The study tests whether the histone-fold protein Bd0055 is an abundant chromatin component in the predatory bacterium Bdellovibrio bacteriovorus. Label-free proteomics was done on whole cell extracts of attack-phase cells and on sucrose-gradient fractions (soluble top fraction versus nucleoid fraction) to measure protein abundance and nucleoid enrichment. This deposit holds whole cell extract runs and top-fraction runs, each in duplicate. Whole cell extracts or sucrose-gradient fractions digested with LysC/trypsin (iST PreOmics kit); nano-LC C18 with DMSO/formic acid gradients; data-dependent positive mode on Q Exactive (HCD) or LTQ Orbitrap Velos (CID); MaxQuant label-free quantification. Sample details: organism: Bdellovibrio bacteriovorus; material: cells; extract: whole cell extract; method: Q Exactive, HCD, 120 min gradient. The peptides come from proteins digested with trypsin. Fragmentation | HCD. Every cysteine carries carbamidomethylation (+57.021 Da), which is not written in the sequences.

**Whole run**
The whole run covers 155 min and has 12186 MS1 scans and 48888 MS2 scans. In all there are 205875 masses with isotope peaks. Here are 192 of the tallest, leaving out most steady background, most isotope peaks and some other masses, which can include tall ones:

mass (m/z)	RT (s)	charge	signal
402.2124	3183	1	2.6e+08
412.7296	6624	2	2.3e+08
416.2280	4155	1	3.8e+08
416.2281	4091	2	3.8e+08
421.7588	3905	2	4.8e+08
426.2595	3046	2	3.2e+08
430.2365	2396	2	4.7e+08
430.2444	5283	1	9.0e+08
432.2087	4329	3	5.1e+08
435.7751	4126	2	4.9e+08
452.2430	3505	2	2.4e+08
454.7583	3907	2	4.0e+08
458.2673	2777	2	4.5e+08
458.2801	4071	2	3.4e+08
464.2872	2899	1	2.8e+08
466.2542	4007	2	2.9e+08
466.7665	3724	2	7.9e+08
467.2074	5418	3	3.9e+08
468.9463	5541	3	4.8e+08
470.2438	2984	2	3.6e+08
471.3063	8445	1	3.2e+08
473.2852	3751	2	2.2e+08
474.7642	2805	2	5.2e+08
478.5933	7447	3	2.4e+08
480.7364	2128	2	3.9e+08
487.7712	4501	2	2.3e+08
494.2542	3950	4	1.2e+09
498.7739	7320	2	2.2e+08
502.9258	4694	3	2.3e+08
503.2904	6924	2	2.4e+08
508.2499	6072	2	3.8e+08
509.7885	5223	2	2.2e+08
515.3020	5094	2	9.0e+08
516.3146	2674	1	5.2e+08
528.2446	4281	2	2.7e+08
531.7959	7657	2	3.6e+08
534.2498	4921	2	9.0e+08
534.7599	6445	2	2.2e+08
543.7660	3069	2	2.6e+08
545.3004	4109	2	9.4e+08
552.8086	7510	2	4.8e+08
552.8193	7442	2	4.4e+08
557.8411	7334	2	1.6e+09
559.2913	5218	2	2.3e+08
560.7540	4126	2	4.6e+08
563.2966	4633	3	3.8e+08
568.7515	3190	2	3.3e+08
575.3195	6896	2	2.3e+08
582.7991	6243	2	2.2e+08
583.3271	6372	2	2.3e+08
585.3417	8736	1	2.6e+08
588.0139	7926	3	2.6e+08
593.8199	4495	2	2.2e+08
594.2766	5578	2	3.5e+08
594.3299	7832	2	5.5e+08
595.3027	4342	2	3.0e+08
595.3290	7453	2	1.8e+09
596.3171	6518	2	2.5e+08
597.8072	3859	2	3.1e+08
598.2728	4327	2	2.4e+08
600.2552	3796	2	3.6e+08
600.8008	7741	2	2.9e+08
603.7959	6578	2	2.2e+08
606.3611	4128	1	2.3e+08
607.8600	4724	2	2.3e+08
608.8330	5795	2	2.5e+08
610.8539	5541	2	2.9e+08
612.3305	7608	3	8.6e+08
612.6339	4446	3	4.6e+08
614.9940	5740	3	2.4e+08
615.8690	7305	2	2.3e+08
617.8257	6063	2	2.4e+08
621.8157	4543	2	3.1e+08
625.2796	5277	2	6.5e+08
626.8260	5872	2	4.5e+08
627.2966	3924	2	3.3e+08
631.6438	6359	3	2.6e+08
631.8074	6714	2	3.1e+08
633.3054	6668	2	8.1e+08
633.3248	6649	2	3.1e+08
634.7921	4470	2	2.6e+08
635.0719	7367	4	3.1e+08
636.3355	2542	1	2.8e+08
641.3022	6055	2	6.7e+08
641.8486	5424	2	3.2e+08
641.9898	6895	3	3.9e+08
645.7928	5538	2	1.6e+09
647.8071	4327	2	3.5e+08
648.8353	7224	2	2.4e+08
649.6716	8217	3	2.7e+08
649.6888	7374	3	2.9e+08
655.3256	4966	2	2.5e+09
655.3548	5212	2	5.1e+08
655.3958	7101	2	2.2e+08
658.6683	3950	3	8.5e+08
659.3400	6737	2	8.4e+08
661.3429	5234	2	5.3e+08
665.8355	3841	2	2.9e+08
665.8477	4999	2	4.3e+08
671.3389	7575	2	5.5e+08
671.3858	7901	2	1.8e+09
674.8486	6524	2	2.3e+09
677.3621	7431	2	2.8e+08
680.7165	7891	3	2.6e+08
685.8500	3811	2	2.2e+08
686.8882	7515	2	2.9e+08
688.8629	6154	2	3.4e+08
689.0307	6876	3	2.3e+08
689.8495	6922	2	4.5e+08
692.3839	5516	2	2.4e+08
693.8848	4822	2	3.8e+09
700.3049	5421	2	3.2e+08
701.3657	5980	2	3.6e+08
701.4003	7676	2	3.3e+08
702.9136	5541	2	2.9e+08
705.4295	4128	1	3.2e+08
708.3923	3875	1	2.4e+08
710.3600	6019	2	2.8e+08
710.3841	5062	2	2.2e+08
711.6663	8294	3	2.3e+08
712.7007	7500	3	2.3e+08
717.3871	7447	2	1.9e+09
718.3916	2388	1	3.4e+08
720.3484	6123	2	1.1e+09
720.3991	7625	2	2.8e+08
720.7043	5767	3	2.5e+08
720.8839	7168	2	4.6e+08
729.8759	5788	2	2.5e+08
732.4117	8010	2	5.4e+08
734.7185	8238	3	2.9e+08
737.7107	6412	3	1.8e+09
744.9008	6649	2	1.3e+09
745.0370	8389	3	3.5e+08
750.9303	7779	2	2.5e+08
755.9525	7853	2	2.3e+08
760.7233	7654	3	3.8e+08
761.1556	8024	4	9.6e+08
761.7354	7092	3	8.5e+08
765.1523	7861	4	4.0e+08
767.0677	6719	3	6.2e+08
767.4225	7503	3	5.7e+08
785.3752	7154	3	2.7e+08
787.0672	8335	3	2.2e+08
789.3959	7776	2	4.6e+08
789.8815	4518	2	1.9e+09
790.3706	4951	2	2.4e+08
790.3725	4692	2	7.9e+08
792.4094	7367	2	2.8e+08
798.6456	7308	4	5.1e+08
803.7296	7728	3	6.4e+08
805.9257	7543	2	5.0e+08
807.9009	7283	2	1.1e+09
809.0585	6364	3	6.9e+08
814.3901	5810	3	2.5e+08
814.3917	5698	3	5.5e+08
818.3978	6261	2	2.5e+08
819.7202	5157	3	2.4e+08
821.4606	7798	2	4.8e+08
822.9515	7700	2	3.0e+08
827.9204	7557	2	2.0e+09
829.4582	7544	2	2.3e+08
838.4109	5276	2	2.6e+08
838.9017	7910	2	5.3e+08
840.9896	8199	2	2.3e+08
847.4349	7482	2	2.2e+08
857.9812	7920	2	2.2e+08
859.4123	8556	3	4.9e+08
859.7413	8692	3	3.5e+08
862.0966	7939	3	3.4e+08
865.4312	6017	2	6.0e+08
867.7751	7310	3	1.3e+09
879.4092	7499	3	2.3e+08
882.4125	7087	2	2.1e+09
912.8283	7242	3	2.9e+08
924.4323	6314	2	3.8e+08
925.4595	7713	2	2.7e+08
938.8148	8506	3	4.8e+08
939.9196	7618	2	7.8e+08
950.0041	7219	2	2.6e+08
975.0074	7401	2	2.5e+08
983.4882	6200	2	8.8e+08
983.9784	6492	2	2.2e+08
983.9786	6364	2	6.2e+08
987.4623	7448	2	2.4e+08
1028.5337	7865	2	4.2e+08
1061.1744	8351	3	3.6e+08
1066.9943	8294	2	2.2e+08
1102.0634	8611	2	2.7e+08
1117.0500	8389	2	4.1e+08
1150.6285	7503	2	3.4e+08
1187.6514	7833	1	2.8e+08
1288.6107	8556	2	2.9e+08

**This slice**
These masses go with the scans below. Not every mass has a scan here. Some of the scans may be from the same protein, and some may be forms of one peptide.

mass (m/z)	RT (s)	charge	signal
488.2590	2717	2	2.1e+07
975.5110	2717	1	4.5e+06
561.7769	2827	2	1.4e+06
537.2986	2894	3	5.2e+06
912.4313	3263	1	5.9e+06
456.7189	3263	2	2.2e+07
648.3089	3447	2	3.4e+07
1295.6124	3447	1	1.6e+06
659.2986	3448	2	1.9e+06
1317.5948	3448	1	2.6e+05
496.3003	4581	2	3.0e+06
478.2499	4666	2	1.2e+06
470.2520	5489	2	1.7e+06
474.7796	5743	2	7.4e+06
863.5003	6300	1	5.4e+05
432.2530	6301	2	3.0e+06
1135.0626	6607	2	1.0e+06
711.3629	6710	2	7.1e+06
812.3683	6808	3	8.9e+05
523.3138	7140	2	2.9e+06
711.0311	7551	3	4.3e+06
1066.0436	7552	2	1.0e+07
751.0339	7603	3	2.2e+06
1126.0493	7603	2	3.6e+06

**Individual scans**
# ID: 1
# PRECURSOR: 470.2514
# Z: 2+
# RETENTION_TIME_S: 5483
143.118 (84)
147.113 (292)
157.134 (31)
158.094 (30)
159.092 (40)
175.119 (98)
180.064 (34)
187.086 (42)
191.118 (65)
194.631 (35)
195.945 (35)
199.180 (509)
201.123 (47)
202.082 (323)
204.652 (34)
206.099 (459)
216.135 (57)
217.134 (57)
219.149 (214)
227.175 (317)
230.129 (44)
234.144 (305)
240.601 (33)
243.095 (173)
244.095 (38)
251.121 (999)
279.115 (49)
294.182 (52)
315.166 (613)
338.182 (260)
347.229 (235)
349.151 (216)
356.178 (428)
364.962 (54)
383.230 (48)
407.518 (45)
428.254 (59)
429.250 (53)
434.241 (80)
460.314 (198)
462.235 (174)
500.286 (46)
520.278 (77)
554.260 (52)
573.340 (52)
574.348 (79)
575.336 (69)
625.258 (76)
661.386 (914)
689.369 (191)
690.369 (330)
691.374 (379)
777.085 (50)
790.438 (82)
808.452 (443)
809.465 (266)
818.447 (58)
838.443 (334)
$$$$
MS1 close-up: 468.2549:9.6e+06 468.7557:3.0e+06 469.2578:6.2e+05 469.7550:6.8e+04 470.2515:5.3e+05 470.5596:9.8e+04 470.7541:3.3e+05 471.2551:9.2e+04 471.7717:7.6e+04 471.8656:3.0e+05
ID: MFSNLLSK
Chance of being right: 99%
Protein: cytochrome-c oxidase (fixN, Q6MK05)
What each peak is:
147.113,y1
216.135,y2-H2O
234.144,y2
251.121,a2
279.115,b2
315.166,internal SNL
347.229,y3
349.151,internal FSN
460.314,y4
462.235,internal FSNL
574.348,y5
661.386,y6
790.438,y7-H2O
808.452,y7

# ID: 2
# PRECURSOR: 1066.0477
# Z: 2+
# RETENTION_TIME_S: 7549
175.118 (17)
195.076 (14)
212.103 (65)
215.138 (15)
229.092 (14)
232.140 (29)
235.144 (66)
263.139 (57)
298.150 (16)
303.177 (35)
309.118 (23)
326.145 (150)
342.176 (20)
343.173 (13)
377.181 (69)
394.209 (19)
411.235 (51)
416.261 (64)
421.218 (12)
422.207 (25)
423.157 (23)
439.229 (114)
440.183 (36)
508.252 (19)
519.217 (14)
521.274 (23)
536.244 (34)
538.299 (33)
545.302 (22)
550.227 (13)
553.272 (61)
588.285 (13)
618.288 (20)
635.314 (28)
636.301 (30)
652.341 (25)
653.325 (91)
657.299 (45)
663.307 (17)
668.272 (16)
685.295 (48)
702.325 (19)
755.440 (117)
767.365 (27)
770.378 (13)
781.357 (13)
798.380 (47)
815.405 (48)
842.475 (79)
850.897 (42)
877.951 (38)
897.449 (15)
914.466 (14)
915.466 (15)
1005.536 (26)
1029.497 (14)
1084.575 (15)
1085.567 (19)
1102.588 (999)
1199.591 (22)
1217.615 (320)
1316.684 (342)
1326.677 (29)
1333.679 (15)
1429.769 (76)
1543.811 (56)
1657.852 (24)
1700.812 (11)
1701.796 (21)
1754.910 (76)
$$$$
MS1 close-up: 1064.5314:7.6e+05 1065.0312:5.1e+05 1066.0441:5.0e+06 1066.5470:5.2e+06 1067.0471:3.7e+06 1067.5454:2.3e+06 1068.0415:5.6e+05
ID: YVNPNNIVDPYSPLELAGR
Chance of being right: 99%
Protein: cytochrome-c oxidase (fixN, Q6MK05)
What each peak is:
175.118,y1
212.103,internal NP
229.092,internal NN
232.140,y2
235.144,a2
263.139,b2
303.177,y3
326.145,internal NPN
342.176,internal NNI
377.181,b3
416.261,y4
439.229,internal PNNI
538.299,internal PNNIV
545.302,y5
653.325,internal PNNIVD
685.295,b6-NH3
702.325,b6
755.440,y7
798.380,b7-NH3
815.405,b7
842.475,y8
877.951,y16(2+)
897.449,b8-NH3
914.466,b8
915.466,b8 iso1
1005.536,y9
1029.497,b9
1084.575,y10-H2O
1085.567,y10-NH3
1102.588,y10
1217.615,y11
1316.684,y12
1429.769,y13
1543.811,y14
1657.852,y15
1754.910,y16

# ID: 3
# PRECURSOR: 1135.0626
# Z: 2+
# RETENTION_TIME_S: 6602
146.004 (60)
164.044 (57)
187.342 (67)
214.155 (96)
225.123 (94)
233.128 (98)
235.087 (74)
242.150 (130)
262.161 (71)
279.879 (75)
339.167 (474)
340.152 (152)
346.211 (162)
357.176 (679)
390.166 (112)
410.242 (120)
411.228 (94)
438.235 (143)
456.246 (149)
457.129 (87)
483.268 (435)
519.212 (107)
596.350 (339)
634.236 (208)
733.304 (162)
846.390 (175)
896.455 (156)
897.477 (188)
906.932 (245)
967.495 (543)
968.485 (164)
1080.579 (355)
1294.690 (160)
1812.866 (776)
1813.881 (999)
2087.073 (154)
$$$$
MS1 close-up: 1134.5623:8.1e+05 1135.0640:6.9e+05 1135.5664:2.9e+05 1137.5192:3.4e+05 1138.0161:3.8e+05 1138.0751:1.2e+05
ID: QLDVPYEEDVIANADIHAQK selected as M+1
Chance of being right: 99%
Protein: cytochrome-c oxidase (fixN, Q6MK05)
What each peak is:
214.155,a2
225.123,b2-NH3
242.150,b2
339.167,b3-H2O
340.152,b3-NH3
346.211,y3
357.176,b3
390.166,internal PYE
438.235,b4-H2O
456.246,b4
483.268,y4
519.212,internal PYEE
596.350,y5
634.236,internal PYEED
733.304,internal PYEEDV
896.455,y8
906.932,y16(2+)
967.495,y9
1080.579,y10
1294.690,y12
1812.866,y16
1813.881,y16 iso1

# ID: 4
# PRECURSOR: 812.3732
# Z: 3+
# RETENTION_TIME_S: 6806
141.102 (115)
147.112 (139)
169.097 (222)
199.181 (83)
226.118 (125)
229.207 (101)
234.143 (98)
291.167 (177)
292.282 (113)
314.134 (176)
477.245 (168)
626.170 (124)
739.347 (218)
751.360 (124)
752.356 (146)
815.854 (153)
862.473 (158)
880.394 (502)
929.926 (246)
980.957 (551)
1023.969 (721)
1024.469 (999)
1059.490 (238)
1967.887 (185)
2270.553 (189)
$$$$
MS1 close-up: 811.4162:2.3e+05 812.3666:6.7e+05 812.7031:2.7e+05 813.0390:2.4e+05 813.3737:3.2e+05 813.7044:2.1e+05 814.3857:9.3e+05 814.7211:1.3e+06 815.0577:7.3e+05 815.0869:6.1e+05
ID: YGPASTVEESMYDRPFQWGSK
Chance of being right: 99%
Protein: cytochrome-c oxidase (fixN, Q6MK05)
What each peak is:
141.102,internal PA-CO
147.112,y1
169.097,internal PA
226.118,internal GPA
234.143,y2
291.167,y3
477.245,y4
751.360,y12(2+)
880.394,y14(2+)
929.926,y15(2+)
1023.969,y17(2+)
1024.469,y17(2+) iso1
1059.490,y18(2+)

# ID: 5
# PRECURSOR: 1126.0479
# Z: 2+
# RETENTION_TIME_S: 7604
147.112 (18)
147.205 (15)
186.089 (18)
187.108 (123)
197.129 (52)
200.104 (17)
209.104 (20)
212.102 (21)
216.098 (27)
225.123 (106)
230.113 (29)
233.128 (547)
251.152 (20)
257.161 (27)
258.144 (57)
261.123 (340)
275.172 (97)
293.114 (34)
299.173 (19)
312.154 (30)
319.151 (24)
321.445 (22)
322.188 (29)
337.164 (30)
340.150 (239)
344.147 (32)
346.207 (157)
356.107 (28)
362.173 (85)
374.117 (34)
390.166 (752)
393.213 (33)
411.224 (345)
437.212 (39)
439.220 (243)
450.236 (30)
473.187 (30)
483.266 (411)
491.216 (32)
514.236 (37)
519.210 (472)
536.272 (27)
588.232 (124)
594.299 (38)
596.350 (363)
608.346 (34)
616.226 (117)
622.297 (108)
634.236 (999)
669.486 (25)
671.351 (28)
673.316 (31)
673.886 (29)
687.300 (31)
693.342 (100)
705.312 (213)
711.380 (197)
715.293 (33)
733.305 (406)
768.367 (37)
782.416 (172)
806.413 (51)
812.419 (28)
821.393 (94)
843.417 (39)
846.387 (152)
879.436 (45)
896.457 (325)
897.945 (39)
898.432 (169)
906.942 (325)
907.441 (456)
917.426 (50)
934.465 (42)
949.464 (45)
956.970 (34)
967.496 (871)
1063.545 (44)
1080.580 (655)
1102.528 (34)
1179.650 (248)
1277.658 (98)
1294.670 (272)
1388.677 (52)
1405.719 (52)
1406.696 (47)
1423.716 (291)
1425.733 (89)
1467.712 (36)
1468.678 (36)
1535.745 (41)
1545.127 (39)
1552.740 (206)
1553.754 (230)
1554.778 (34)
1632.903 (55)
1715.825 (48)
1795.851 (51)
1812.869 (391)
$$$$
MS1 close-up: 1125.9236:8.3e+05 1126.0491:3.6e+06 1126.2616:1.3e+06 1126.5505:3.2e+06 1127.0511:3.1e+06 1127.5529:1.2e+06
ID: (-17.03)-QLDVPYEEDVIANADIHAQK
Chance of being right: 99%
Protein: cytochrome-c oxidase (fixN, Q6MK05)
What each peak is:
147.112,y1
186.089,internal AN
197.129,a2
200.104,internal AQ
209.104,internal HA
225.123,b2
233.128,internal PY-CO
251.152,internal IH
257.161,y2-H2O
258.144,y2-NH3
261.123,internal PY
275.172,y2
293.114,internal YE
299.173,internal IAN
312.154,a3
322.188,internal IHA
337.164,internal HAQ
340.150,b3
344.147,internal EDV
346.207,y3
356.107,internal EED-H2O
374.117,internal EED
390.166,internal PYE
411.224,a4
437.212,internal ADIH
439.220,b4
473.187,internal EEDV
483.266,y4
519.210,internal PYEE
536.272,b5
596.350,y5
634.236,internal PYEED
711.380,y6
733.305,internal PYEEDV
768.367,y14-NH3(2+)
782.416,y7
879.436,y8-NH3
896.457,y8
897.945,y16-H2O(2+)
898.432,y16-NH3(2+)
906.942,y16(2+)
907.441,y16(2+) iso1
967.496,y9
1063.545,y10-NH3
1080.580,y10
1179.650,y11
1277.658,y12-NH3
1294.670,y12
1405.719,y13-H2O
1406.696,y13-NH3
1423.716,y13
1535.745,y14-NH3
1715.825,y15
1795.851,y16-NH3
1812.869,y16

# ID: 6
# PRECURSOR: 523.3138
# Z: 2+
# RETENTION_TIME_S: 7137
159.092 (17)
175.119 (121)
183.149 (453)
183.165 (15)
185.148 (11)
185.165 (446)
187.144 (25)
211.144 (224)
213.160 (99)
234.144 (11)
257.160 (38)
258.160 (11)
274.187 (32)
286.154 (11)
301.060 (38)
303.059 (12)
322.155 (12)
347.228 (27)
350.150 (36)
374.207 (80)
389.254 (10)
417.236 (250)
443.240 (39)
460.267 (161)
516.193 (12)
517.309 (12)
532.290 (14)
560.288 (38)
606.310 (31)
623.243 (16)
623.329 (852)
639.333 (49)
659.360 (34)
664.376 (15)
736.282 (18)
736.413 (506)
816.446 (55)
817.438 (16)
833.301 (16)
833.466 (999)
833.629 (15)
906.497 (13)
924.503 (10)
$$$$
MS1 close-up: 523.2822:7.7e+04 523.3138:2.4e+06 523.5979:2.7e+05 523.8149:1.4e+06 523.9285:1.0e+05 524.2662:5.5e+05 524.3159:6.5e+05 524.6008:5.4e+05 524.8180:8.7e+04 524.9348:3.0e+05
ID: IVPLYWVR
Chance of being right: 99%
Protein: cytochrome-c oxidase (fixN, Q6MK05)
What each peak is:
159.092,imm W
175.119,y1
183.149,internal PL-CO
185.165,a2
211.144,internal PL
213.160,b2
257.160,y2-NH3
258.160,internal WV-CO
274.187,y2
286.154,internal WV
322.155,internal YW-CO
350.150,internal YW
374.207,internal PLY
417.236,y6(2+)
443.240,y3-NH3
460.267,y3
560.288,internal PLYW
623.329,y4
736.413,y5
816.446,y6-NH3
833.466,y6

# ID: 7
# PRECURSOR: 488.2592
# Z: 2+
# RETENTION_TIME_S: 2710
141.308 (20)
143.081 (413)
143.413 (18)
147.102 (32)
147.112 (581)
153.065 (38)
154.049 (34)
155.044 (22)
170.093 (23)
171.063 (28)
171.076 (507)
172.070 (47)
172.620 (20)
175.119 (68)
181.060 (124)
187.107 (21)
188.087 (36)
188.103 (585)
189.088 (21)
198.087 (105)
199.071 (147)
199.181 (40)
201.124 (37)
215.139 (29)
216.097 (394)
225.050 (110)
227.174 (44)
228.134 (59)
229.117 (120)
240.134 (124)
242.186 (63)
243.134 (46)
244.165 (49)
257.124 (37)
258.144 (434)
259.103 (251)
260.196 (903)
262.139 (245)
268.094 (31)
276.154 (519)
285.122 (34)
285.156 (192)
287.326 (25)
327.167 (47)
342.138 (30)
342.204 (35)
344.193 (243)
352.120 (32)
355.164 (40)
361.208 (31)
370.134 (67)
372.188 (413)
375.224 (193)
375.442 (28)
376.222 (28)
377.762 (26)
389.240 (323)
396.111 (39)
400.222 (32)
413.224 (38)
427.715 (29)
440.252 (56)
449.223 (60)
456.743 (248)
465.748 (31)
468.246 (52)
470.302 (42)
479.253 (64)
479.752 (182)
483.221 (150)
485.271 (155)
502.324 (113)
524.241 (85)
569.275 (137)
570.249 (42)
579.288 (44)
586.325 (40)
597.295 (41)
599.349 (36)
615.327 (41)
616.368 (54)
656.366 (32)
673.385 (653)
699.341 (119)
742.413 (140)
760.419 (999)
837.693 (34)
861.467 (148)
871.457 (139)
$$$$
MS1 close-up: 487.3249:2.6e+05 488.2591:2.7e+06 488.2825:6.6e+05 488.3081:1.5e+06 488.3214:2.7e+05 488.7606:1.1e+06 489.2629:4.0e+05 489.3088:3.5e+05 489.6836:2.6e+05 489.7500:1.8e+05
ID: NTSGNLIEK
Chance of being right: 99%
Protein: cytochrome-c oxidase (fixN, Q6MK05)
What each peak is:
147.112,y1
171.076,internal TS-H2O
172.070,internal GN
188.103,a2
189.088,internal TS
198.087,b2-H2O
199.071,b2-NH3
199.181,internal LI-CO
215.139,internal IE-CO
216.097,b2
227.174,internal LI
228.134,internal NL
243.134,internal IE
258.144,y2-H2O
259.103,internal SGN
276.154,y2
285.122,b3-H2O
285.156,internal GNL
342.138,b4-H2O
372.188,internal SGNL
389.240,y3
479.253,p-H2O(2+)
479.752,p-NH3(2+)
502.324,y4
569.275,b6-H2O
570.249,b6-NH3
616.368,y5
656.366,y6-NH3
673.385,y6
742.413,y7-H2O
760.419,y7
861.467,y8

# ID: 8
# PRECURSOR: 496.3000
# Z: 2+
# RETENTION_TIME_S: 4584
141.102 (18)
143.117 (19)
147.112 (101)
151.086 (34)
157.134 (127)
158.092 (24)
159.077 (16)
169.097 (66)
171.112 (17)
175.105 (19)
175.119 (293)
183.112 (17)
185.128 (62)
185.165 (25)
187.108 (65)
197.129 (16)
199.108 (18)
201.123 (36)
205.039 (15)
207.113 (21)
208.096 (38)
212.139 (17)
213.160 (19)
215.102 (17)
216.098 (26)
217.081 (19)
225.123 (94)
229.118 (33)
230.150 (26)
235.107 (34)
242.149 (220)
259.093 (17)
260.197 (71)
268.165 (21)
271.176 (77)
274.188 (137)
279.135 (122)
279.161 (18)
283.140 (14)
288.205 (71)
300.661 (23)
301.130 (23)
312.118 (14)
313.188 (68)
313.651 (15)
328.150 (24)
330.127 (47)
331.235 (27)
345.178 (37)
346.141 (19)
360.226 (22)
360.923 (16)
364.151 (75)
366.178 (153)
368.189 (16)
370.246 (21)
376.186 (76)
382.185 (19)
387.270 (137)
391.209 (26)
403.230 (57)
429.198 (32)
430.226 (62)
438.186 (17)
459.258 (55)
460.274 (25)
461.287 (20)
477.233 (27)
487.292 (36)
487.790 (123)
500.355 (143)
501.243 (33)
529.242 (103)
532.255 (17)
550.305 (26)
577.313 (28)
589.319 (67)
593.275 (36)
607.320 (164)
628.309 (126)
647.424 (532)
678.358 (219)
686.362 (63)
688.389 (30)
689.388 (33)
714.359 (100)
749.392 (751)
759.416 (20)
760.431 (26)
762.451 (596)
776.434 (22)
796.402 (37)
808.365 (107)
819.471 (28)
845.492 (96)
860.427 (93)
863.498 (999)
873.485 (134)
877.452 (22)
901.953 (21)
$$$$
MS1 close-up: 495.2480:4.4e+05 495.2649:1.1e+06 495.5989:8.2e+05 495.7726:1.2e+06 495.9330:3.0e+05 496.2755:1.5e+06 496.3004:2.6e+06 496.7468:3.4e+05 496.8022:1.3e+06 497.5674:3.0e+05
ID: KTDFLVLR
Chance of being right: 99%
Protein: cytochrome-c oxidase (fixN, Q6MK05)
What each peak is:
158.092,y1-NH3
175.119,y1
185.165,internal LV-CO
212.139,b2-H2O
213.160,internal LV
217.081,internal TD
230.150,b2
271.176,y2-NH3
288.205,y2
328.150,b3-NH3
345.178,b3
346.141,internal TDF-H2O
360.226,internal FLV
364.151,internal TDF
370.246,y3-NH3
376.186,internal DFL
387.270,y3
477.233,internal TDFL
487.292,p-H2O(2+)
487.790,p-NH3(2+)
500.355,y4
647.424,y5
762.451,y6
845.492,y7-H2O
863.498,y7
Looks chimeric with: VEHYVPAVEEAIK, 3+, precursor 495.26. Ions: y1 147.112, b2 229.118, y2 260.197, y3 331.235, b3 366.178, y4 460.274, b4 529.242, y5 589.319, b5 628.309, y6 688.389, b7 796.402

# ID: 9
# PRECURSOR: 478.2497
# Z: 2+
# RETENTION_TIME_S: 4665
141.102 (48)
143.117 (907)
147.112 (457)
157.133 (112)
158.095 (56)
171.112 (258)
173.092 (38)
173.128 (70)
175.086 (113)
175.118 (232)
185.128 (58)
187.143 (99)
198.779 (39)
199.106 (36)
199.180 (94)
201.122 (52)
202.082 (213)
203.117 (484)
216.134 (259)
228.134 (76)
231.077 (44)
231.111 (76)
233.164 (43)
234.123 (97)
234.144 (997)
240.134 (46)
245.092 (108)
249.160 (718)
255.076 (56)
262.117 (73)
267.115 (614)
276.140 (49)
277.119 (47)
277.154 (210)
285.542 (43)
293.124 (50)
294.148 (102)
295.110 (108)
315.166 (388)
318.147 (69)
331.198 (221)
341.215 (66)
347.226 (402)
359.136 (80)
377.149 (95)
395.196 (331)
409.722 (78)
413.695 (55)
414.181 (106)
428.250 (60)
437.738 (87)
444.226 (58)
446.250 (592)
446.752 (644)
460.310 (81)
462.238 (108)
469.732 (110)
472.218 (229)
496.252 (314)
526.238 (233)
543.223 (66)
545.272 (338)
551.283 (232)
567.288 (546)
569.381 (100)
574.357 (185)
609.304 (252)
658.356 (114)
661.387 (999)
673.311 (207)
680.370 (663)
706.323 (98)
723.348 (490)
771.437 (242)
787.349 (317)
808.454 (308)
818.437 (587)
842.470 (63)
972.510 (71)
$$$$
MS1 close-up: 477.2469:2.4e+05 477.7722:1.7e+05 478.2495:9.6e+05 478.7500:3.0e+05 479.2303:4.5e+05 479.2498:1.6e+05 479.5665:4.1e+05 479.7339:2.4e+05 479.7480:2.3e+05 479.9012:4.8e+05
Against scan 1, the neutral mass is about 16.00 Da heavier. Recurring here: that scan's y1, y2, y3, y4, y5, y6 and y7. Moved by the same mass: scan 1's b2 to 295.110.
ID: M(+15.99)FSNLLSK
Chance of being right: 99%
Protein: cytochrome-c oxidase (fixN, Q6MK05)
What each peak is:
147.112,y1
216.134,y2-H2O
231.111,b2-CH4SO
234.144,y2
267.115,a2
295.110,b2
315.166,internal SNL
318.147,b3-CH4SO
331.198,y6(2+)
341.215,internal NLL
347.226,y3
428.250,internal SNLL
446.250,p-CH4SO(2+)
446.752,p-CH4SO(2+) iso1
460.310,y4
469.732,p-NH3(2+)
545.272,b5-CH4SO
574.357,y5
658.356,b6-CH4SO
661.387,y6
808.454,y7

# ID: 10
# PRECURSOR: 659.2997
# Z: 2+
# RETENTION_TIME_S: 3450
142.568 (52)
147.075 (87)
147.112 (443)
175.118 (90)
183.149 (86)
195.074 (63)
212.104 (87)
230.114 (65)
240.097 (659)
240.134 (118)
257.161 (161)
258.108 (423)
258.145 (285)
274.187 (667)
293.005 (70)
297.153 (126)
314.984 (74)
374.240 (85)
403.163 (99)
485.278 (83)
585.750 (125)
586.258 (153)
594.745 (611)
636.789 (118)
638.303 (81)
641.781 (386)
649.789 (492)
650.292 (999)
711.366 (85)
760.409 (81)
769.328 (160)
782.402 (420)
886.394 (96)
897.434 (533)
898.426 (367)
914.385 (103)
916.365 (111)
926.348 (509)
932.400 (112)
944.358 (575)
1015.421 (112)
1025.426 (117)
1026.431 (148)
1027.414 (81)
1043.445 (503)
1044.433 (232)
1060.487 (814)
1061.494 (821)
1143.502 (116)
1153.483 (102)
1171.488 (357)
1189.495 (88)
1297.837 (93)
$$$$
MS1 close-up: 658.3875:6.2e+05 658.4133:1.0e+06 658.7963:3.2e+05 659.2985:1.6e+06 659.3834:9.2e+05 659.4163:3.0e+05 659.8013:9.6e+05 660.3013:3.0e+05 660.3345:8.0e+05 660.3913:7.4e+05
ID: EQYDASVEVQK and a sodium ion in place of a proton (+21.982 Da), position not fixed by the fragments
Chance of being right: 90%
Protein: cytochrome-c oxidase (fixN, Q6MK05)
What each peak is:
147.112,y1
230.114,a2
240.097,b2-H2O
257.161,y2-H2O
258.108,b2
258.145,y2-NH3
374.240,y3
403.163,b3-H2O
586.258,y10-NH3(2+)
650.292,p-H2O(2+)
711.366,y6
782.402,y7
897.434,y8
916.365,a8
926.348,b8-H2O
944.358,b8
1025.426,b9-H2O
1026.431,b9-H2O iso1
1043.445,b9
1060.487,y9
1061.494,y9 iso1
1153.483,b10-H2O
1171.488,b10

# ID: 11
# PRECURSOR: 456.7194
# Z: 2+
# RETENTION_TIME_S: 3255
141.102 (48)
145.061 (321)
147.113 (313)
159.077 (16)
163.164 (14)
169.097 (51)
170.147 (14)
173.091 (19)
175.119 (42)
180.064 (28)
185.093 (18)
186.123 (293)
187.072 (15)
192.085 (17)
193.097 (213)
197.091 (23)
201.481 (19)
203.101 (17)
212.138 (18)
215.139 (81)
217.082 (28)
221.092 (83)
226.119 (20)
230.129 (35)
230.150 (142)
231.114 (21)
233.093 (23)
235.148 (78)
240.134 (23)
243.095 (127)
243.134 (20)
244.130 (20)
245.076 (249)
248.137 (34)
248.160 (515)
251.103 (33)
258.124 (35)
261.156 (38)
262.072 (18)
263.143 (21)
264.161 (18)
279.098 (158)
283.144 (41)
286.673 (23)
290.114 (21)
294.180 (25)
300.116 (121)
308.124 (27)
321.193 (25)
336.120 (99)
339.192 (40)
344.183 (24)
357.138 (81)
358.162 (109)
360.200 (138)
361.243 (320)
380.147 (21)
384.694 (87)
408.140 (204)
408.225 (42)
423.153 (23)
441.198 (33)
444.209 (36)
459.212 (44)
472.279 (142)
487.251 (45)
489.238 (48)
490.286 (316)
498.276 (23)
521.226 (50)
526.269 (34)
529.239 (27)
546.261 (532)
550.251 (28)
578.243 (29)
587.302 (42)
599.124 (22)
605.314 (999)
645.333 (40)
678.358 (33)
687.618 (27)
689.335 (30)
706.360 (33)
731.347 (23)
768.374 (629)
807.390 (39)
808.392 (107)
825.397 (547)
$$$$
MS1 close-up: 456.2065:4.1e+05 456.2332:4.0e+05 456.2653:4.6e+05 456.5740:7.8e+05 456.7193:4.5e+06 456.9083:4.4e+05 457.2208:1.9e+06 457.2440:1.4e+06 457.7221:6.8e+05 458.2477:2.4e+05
ID: SGYDELTK
Chance of being right: 99%
Protein: cytochrome-c oxidase (fixN, Q6MK05)
What each peak is:
145.061,b2
147.113,y1
193.097,internal GY-CO
215.139,internal LT
217.082,internal DE-CO
221.092,internal GY
230.150,y2-H2O
243.134,internal EL
245.076,internal DE
248.160,y2
251.103,internal YD-CO
279.098,internal YD
290.114,b3-H2O
308.124,b3
336.120,internal GYD
344.183,internal ELT
358.162,internal DEL
361.243,y3
384.694,y6(2+)
408.140,internal YDE
423.153,b4
459.212,internal DELT
472.279,y4-H2O
490.286,y4
521.226,internal YDEL
587.302,y5-H2O
605.314,y5
768.374,y6
807.390,y7-H2O
825.397,y7

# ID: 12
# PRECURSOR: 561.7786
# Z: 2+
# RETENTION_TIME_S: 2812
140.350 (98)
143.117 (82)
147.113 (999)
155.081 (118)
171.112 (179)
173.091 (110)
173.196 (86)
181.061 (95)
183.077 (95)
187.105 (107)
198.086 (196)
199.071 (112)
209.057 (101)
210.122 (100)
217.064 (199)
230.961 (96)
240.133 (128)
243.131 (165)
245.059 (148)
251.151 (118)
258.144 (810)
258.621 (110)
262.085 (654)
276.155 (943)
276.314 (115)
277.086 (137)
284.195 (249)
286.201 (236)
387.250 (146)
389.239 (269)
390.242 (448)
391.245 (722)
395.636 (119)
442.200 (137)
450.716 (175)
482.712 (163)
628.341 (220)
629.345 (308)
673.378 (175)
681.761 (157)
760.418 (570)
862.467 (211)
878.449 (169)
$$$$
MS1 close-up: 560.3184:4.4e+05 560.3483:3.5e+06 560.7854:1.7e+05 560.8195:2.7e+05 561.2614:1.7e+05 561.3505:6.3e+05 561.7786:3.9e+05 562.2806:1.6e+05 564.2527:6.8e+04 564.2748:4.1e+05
Against scan 7, this peptide measures about 147.04 Da heavier. Shared peaks include scan 7's y1, y2, y3 and y7.
ID: M(+15.99)NTSGNLIEK
Chance of being right: 99%
Protein: cytochrome-c oxidase (fixN, Q6MK05)
What each peak is:
147.113,y1
198.086,b2-CH4SO
243.131,internal IE
245.059,b2-NH3
258.144,y2-H2O
262.085,b2
276.155,y2
389.239,y3
760.418,y7

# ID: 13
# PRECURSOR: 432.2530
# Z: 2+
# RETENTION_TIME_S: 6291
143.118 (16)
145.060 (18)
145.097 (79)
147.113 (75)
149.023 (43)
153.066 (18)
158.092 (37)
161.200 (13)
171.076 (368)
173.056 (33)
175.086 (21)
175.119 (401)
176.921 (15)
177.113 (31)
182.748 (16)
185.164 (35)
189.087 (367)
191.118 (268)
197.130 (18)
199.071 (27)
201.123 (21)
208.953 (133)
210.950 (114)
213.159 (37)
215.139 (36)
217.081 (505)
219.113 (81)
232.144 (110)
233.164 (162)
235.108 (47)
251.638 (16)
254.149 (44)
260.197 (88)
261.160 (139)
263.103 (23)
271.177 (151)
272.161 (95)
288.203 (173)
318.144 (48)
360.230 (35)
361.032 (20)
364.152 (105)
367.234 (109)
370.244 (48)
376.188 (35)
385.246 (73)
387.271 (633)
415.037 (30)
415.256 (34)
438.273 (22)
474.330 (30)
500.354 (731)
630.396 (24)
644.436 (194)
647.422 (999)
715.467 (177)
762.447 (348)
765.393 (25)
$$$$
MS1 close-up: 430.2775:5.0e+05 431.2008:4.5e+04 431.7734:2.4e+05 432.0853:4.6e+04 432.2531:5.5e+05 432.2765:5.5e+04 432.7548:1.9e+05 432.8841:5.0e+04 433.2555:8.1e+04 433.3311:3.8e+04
Compared with scan 8, this peptide measures about 128.09 Da lighter. The peaks in common include scan 8's y1, y2, y3, y4, y5 and y6. Moved by the same mass: that scan's b3 to 217.081 (b2 here).
ID: TDFLVLR
Chance of being right: 95%
Protein: cytochrome-c oxidase (fixN, Q6MK05)
What each peak is:
158.092,y1-NH3
175.119,y1
185.164,internal LV-CO
189.087,a2
199.071,b2-H2O
213.159,internal LV
217.081,b2
233.164,internal FL-CO
235.108,internal DF-CO
261.160,internal FL
263.103,internal DF
271.177,y2-NH3
288.203,y2
360.230,internal FLV
364.152,b3
370.244,y3-NH3
376.188,internal DFL
387.271,y3
500.354,y4
630.396,y5-NH3
647.422,y5
762.447,y6

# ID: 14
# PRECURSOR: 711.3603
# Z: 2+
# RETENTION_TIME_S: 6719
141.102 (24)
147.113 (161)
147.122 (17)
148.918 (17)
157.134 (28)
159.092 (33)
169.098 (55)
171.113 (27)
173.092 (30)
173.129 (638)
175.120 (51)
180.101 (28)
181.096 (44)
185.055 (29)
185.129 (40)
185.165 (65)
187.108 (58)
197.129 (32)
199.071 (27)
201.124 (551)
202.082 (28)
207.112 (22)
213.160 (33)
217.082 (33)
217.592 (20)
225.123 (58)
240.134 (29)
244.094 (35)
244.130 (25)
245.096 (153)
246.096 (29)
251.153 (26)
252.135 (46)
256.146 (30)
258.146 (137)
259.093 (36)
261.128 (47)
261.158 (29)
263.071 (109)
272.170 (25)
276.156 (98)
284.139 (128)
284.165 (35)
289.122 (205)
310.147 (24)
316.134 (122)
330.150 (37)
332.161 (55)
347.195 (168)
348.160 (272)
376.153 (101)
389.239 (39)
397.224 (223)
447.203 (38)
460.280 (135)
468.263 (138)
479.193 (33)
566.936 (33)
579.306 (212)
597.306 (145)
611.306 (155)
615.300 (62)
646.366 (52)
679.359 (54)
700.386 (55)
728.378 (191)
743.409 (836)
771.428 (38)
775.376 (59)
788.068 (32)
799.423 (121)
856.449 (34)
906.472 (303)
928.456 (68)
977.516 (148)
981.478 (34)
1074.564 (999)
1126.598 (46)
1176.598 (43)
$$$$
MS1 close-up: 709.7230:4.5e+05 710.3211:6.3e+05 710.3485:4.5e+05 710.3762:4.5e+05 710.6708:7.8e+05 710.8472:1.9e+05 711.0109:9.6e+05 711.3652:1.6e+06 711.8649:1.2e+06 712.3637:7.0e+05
ID: SIM(+15.99)PAYPWLAEK
Chance of being right: 99%
Protein: cytochrome-c oxidase (fixN, Q6MK05)
What each peak is:
141.102,internal PA-CO
147.113,y1
157.134,internal LA-CO
159.092,imm W
169.098,internal PA
173.129,a2
185.129,internal LA
201.124,b2
245.096,internal M(+15.99)P
256.146,internal PW-CO
258.146,y2-H2O
261.128,internal IM(+15.99)
276.156,y2
284.139,internal PW
316.134,internal M(+15.99)PA
330.150,b3-H2O
332.161,internal PAY
347.195,y3
348.160,b3
397.224,internal PWL
447.203,internal YPW
460.280,y4
468.263,internal PWLA
579.306,y10-CH4SO(2+)
597.306,internal PWLAE
611.306,y10(2+)
646.366,y5
679.359,p-CH4SO(2+)
728.378,internal PAYPWL
743.409,y6
906.472,y7
977.516,y8
1074.564,y9

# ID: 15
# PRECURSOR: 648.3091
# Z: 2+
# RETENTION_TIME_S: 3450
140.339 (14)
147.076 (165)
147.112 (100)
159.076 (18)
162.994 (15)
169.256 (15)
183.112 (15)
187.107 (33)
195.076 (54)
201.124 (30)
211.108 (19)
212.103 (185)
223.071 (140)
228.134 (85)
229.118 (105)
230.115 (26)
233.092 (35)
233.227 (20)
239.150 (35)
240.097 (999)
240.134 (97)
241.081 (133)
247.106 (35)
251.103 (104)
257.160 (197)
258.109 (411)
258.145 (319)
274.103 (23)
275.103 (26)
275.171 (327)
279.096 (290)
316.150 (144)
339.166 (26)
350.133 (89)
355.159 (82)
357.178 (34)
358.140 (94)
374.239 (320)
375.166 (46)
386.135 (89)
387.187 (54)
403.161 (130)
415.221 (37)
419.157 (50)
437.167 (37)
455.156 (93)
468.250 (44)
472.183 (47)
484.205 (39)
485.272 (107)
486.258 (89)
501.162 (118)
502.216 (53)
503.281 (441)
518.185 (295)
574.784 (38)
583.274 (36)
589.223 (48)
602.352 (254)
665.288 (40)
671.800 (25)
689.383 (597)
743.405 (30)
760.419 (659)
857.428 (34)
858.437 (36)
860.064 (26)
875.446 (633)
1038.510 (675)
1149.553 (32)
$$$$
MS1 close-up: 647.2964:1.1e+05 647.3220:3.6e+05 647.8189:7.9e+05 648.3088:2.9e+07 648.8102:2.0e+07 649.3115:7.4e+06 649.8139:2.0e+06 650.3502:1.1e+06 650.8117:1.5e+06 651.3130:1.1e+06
Against scan 10, the neutral mass is about 21.98 Da lighter. Recurring here: scan 10's b2, y1 and y3. Shifted by that mass: that scan's y6 to 689.383, y7 to 760.419, y8 to 875.446, y9 to 1038.510.
ID: EQYDASVEVQK
Chance of being right: 99%
Protein: cytochrome-c oxidase (fixN, Q6MK05)
What each peak is:
147.112,y1
159.076,internal AS
187.107,internal SV
201.124,internal VE-CO
211.108,internal VE-H2O
228.134,internal VQ
229.118,internal VE
230.115,a2
240.097,b2-H2O
241.081,b2-NH3
251.103,internal YD-CO
257.160,y2-H2O
258.109,b2
258.145,y2-NH3
274.103,internal DAS
275.171,y2
279.096,internal YD
316.150,internal SVE
339.166,internal EVQ-H2O
350.133,internal YDA
357.178,internal EVQ
374.239,y3
387.187,internal ASVE
403.161,b3-H2O
415.221,internal SVEV
437.167,internal YDAS
485.272,y4-H2O
486.258,y4-NH3
503.281,y4
518.185,b4-H2O
574.784,y10-H2O(2+)
589.223,b5-H2O
602.352,y5
689.383,y6
760.419,y7
857.428,y8-H2O
858.437,y8-H2O iso1
875.446,y8
1038.510,y9

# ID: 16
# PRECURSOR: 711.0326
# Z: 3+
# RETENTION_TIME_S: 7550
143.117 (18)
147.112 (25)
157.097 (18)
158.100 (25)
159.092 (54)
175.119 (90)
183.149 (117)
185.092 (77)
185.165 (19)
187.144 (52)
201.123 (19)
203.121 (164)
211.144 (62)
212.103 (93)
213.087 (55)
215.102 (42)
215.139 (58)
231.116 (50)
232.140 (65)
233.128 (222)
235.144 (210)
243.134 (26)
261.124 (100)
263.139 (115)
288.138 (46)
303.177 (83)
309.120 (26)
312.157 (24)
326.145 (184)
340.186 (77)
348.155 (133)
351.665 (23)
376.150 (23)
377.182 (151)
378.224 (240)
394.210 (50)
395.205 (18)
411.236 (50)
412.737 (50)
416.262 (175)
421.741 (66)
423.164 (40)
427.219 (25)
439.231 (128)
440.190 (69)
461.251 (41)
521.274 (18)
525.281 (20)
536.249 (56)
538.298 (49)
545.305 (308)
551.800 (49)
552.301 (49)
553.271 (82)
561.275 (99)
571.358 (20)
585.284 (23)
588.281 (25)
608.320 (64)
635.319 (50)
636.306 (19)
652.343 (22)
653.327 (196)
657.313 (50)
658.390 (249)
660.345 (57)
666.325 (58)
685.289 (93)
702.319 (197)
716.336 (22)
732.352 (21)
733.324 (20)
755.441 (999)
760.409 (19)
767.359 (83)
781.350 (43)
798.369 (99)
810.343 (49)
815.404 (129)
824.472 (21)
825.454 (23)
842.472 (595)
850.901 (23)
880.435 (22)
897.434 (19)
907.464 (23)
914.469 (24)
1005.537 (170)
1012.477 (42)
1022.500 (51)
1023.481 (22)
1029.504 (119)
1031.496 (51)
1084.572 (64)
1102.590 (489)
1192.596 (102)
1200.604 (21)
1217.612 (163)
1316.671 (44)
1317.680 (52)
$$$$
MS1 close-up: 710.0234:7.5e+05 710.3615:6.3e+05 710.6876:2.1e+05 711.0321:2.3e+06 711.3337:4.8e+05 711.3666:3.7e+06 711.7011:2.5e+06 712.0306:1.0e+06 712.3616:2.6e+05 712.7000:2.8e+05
The same neutral mass as scan 2, in a different charge state and at about the same time. Shared peaks include that scan's y4, y5, y7, y8, y9, y10, y11 and y12.
ID: YVNPNNIVDPYSPLELAGR
Chance of being right: 99%
Protein: cytochrome-c oxidase (fixN, Q6MK05)
What each peak is:
157.097,internal SP-CO
175.119,y1
183.149,internal PL-CO
185.092,internal SP
211.144,internal PL
212.103,internal NP
213.087,internal DP
215.102,internal VD
215.139,internal LE-CO
232.140,y2
233.128,internal PY-CO
235.144,a2
243.134,internal LE
261.124,internal PY
263.139,b2
303.177,y3
312.157,internal VDP
326.145,internal NPN
340.186,internal PLE
348.155,internal PYS
376.150,internal DPY
377.182,b3
378.224,y7(2+)
412.737,y8-H2O(2+)
416.262,y4
421.741,y8(2+)
427.219,internal SPLE
439.231,internal PNNI
440.190,internal NPNN
538.298,internal PNNIV
545.305,y5
551.800,y10(2+)
552.301,y10(2+) iso1
588.281,b5
653.327,internal PNNIVD
658.390,y6
685.289,b6-NH3
702.319,b6
755.441,y7
815.404,b7
825.454,y8-NH3
842.472,y8
914.469,b8
1005.537,y9
1012.477,b9-NH3
1029.504,b9
1084.572,y10-H2O
1102.590,y10
1217.612,y11
1316.671,y12
1317.680,y12 iso1

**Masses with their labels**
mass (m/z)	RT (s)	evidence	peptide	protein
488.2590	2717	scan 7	NTSGNLIEK	fixN
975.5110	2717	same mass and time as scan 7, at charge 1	NTSGNLIEK	fixN
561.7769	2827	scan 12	M(+15.99)NTSGNLIEK	fixN
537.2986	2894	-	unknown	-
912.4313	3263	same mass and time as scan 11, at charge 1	SGYDELTK	fixN
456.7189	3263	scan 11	SGYDELTK	fixN
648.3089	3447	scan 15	EQYDASVEVQK	fixN
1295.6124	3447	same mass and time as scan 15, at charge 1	EQYDASVEVQK	fixN
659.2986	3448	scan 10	EQYDASVEVQK with a sodium ion in place of a proton (+21.982 Da); the site is not settled	fixN
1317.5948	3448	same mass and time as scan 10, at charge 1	EQYDASVEVQK + a sodium ion in place of a proton (+21.982 Da) (site open)	fixN
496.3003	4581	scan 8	KTDFLVLR	fixN
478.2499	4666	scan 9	M(+15.99)FSNLLSK	fixN
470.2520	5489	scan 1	MFSNLLSK	fixN
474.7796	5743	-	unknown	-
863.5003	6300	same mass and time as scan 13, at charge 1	TDFLVLR	fixN
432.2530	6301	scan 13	TDFLVLR	fixN
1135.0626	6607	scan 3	QLDVPYEEDVIANADIHAQK selected as M+1	fixN
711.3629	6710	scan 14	SIM(+15.99)PAYPWLAEK	fixN
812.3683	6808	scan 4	YGPASTVEESMYDRPFQWGSK	fixN
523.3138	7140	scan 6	IVPLYWVR	fixN
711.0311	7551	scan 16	YVNPNNIVDPYSPLELAGR	fixN
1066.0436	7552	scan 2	YVNPNNIVDPYSPLELAGR	fixN
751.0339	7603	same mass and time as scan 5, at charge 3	(-17.03)-QLDVPYEEDVIANADIHAQK	fixN
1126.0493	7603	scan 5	(-17.03)-QLDVPYEEDVIANADIHAQK	fixN

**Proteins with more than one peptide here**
- Scans 1, 2, 3, 4, 5, 6, 7, 8, 9, 10, 11, 12, 13, 14, 15 and 16: 12 peptides of cytochrome-c oxidase (fixN, Q6MK05). These scans cover residues 1-10, 93-100, 434-441, 469-487, 524-542, 568-588, 620-639 and 647-666 of its 706 residues.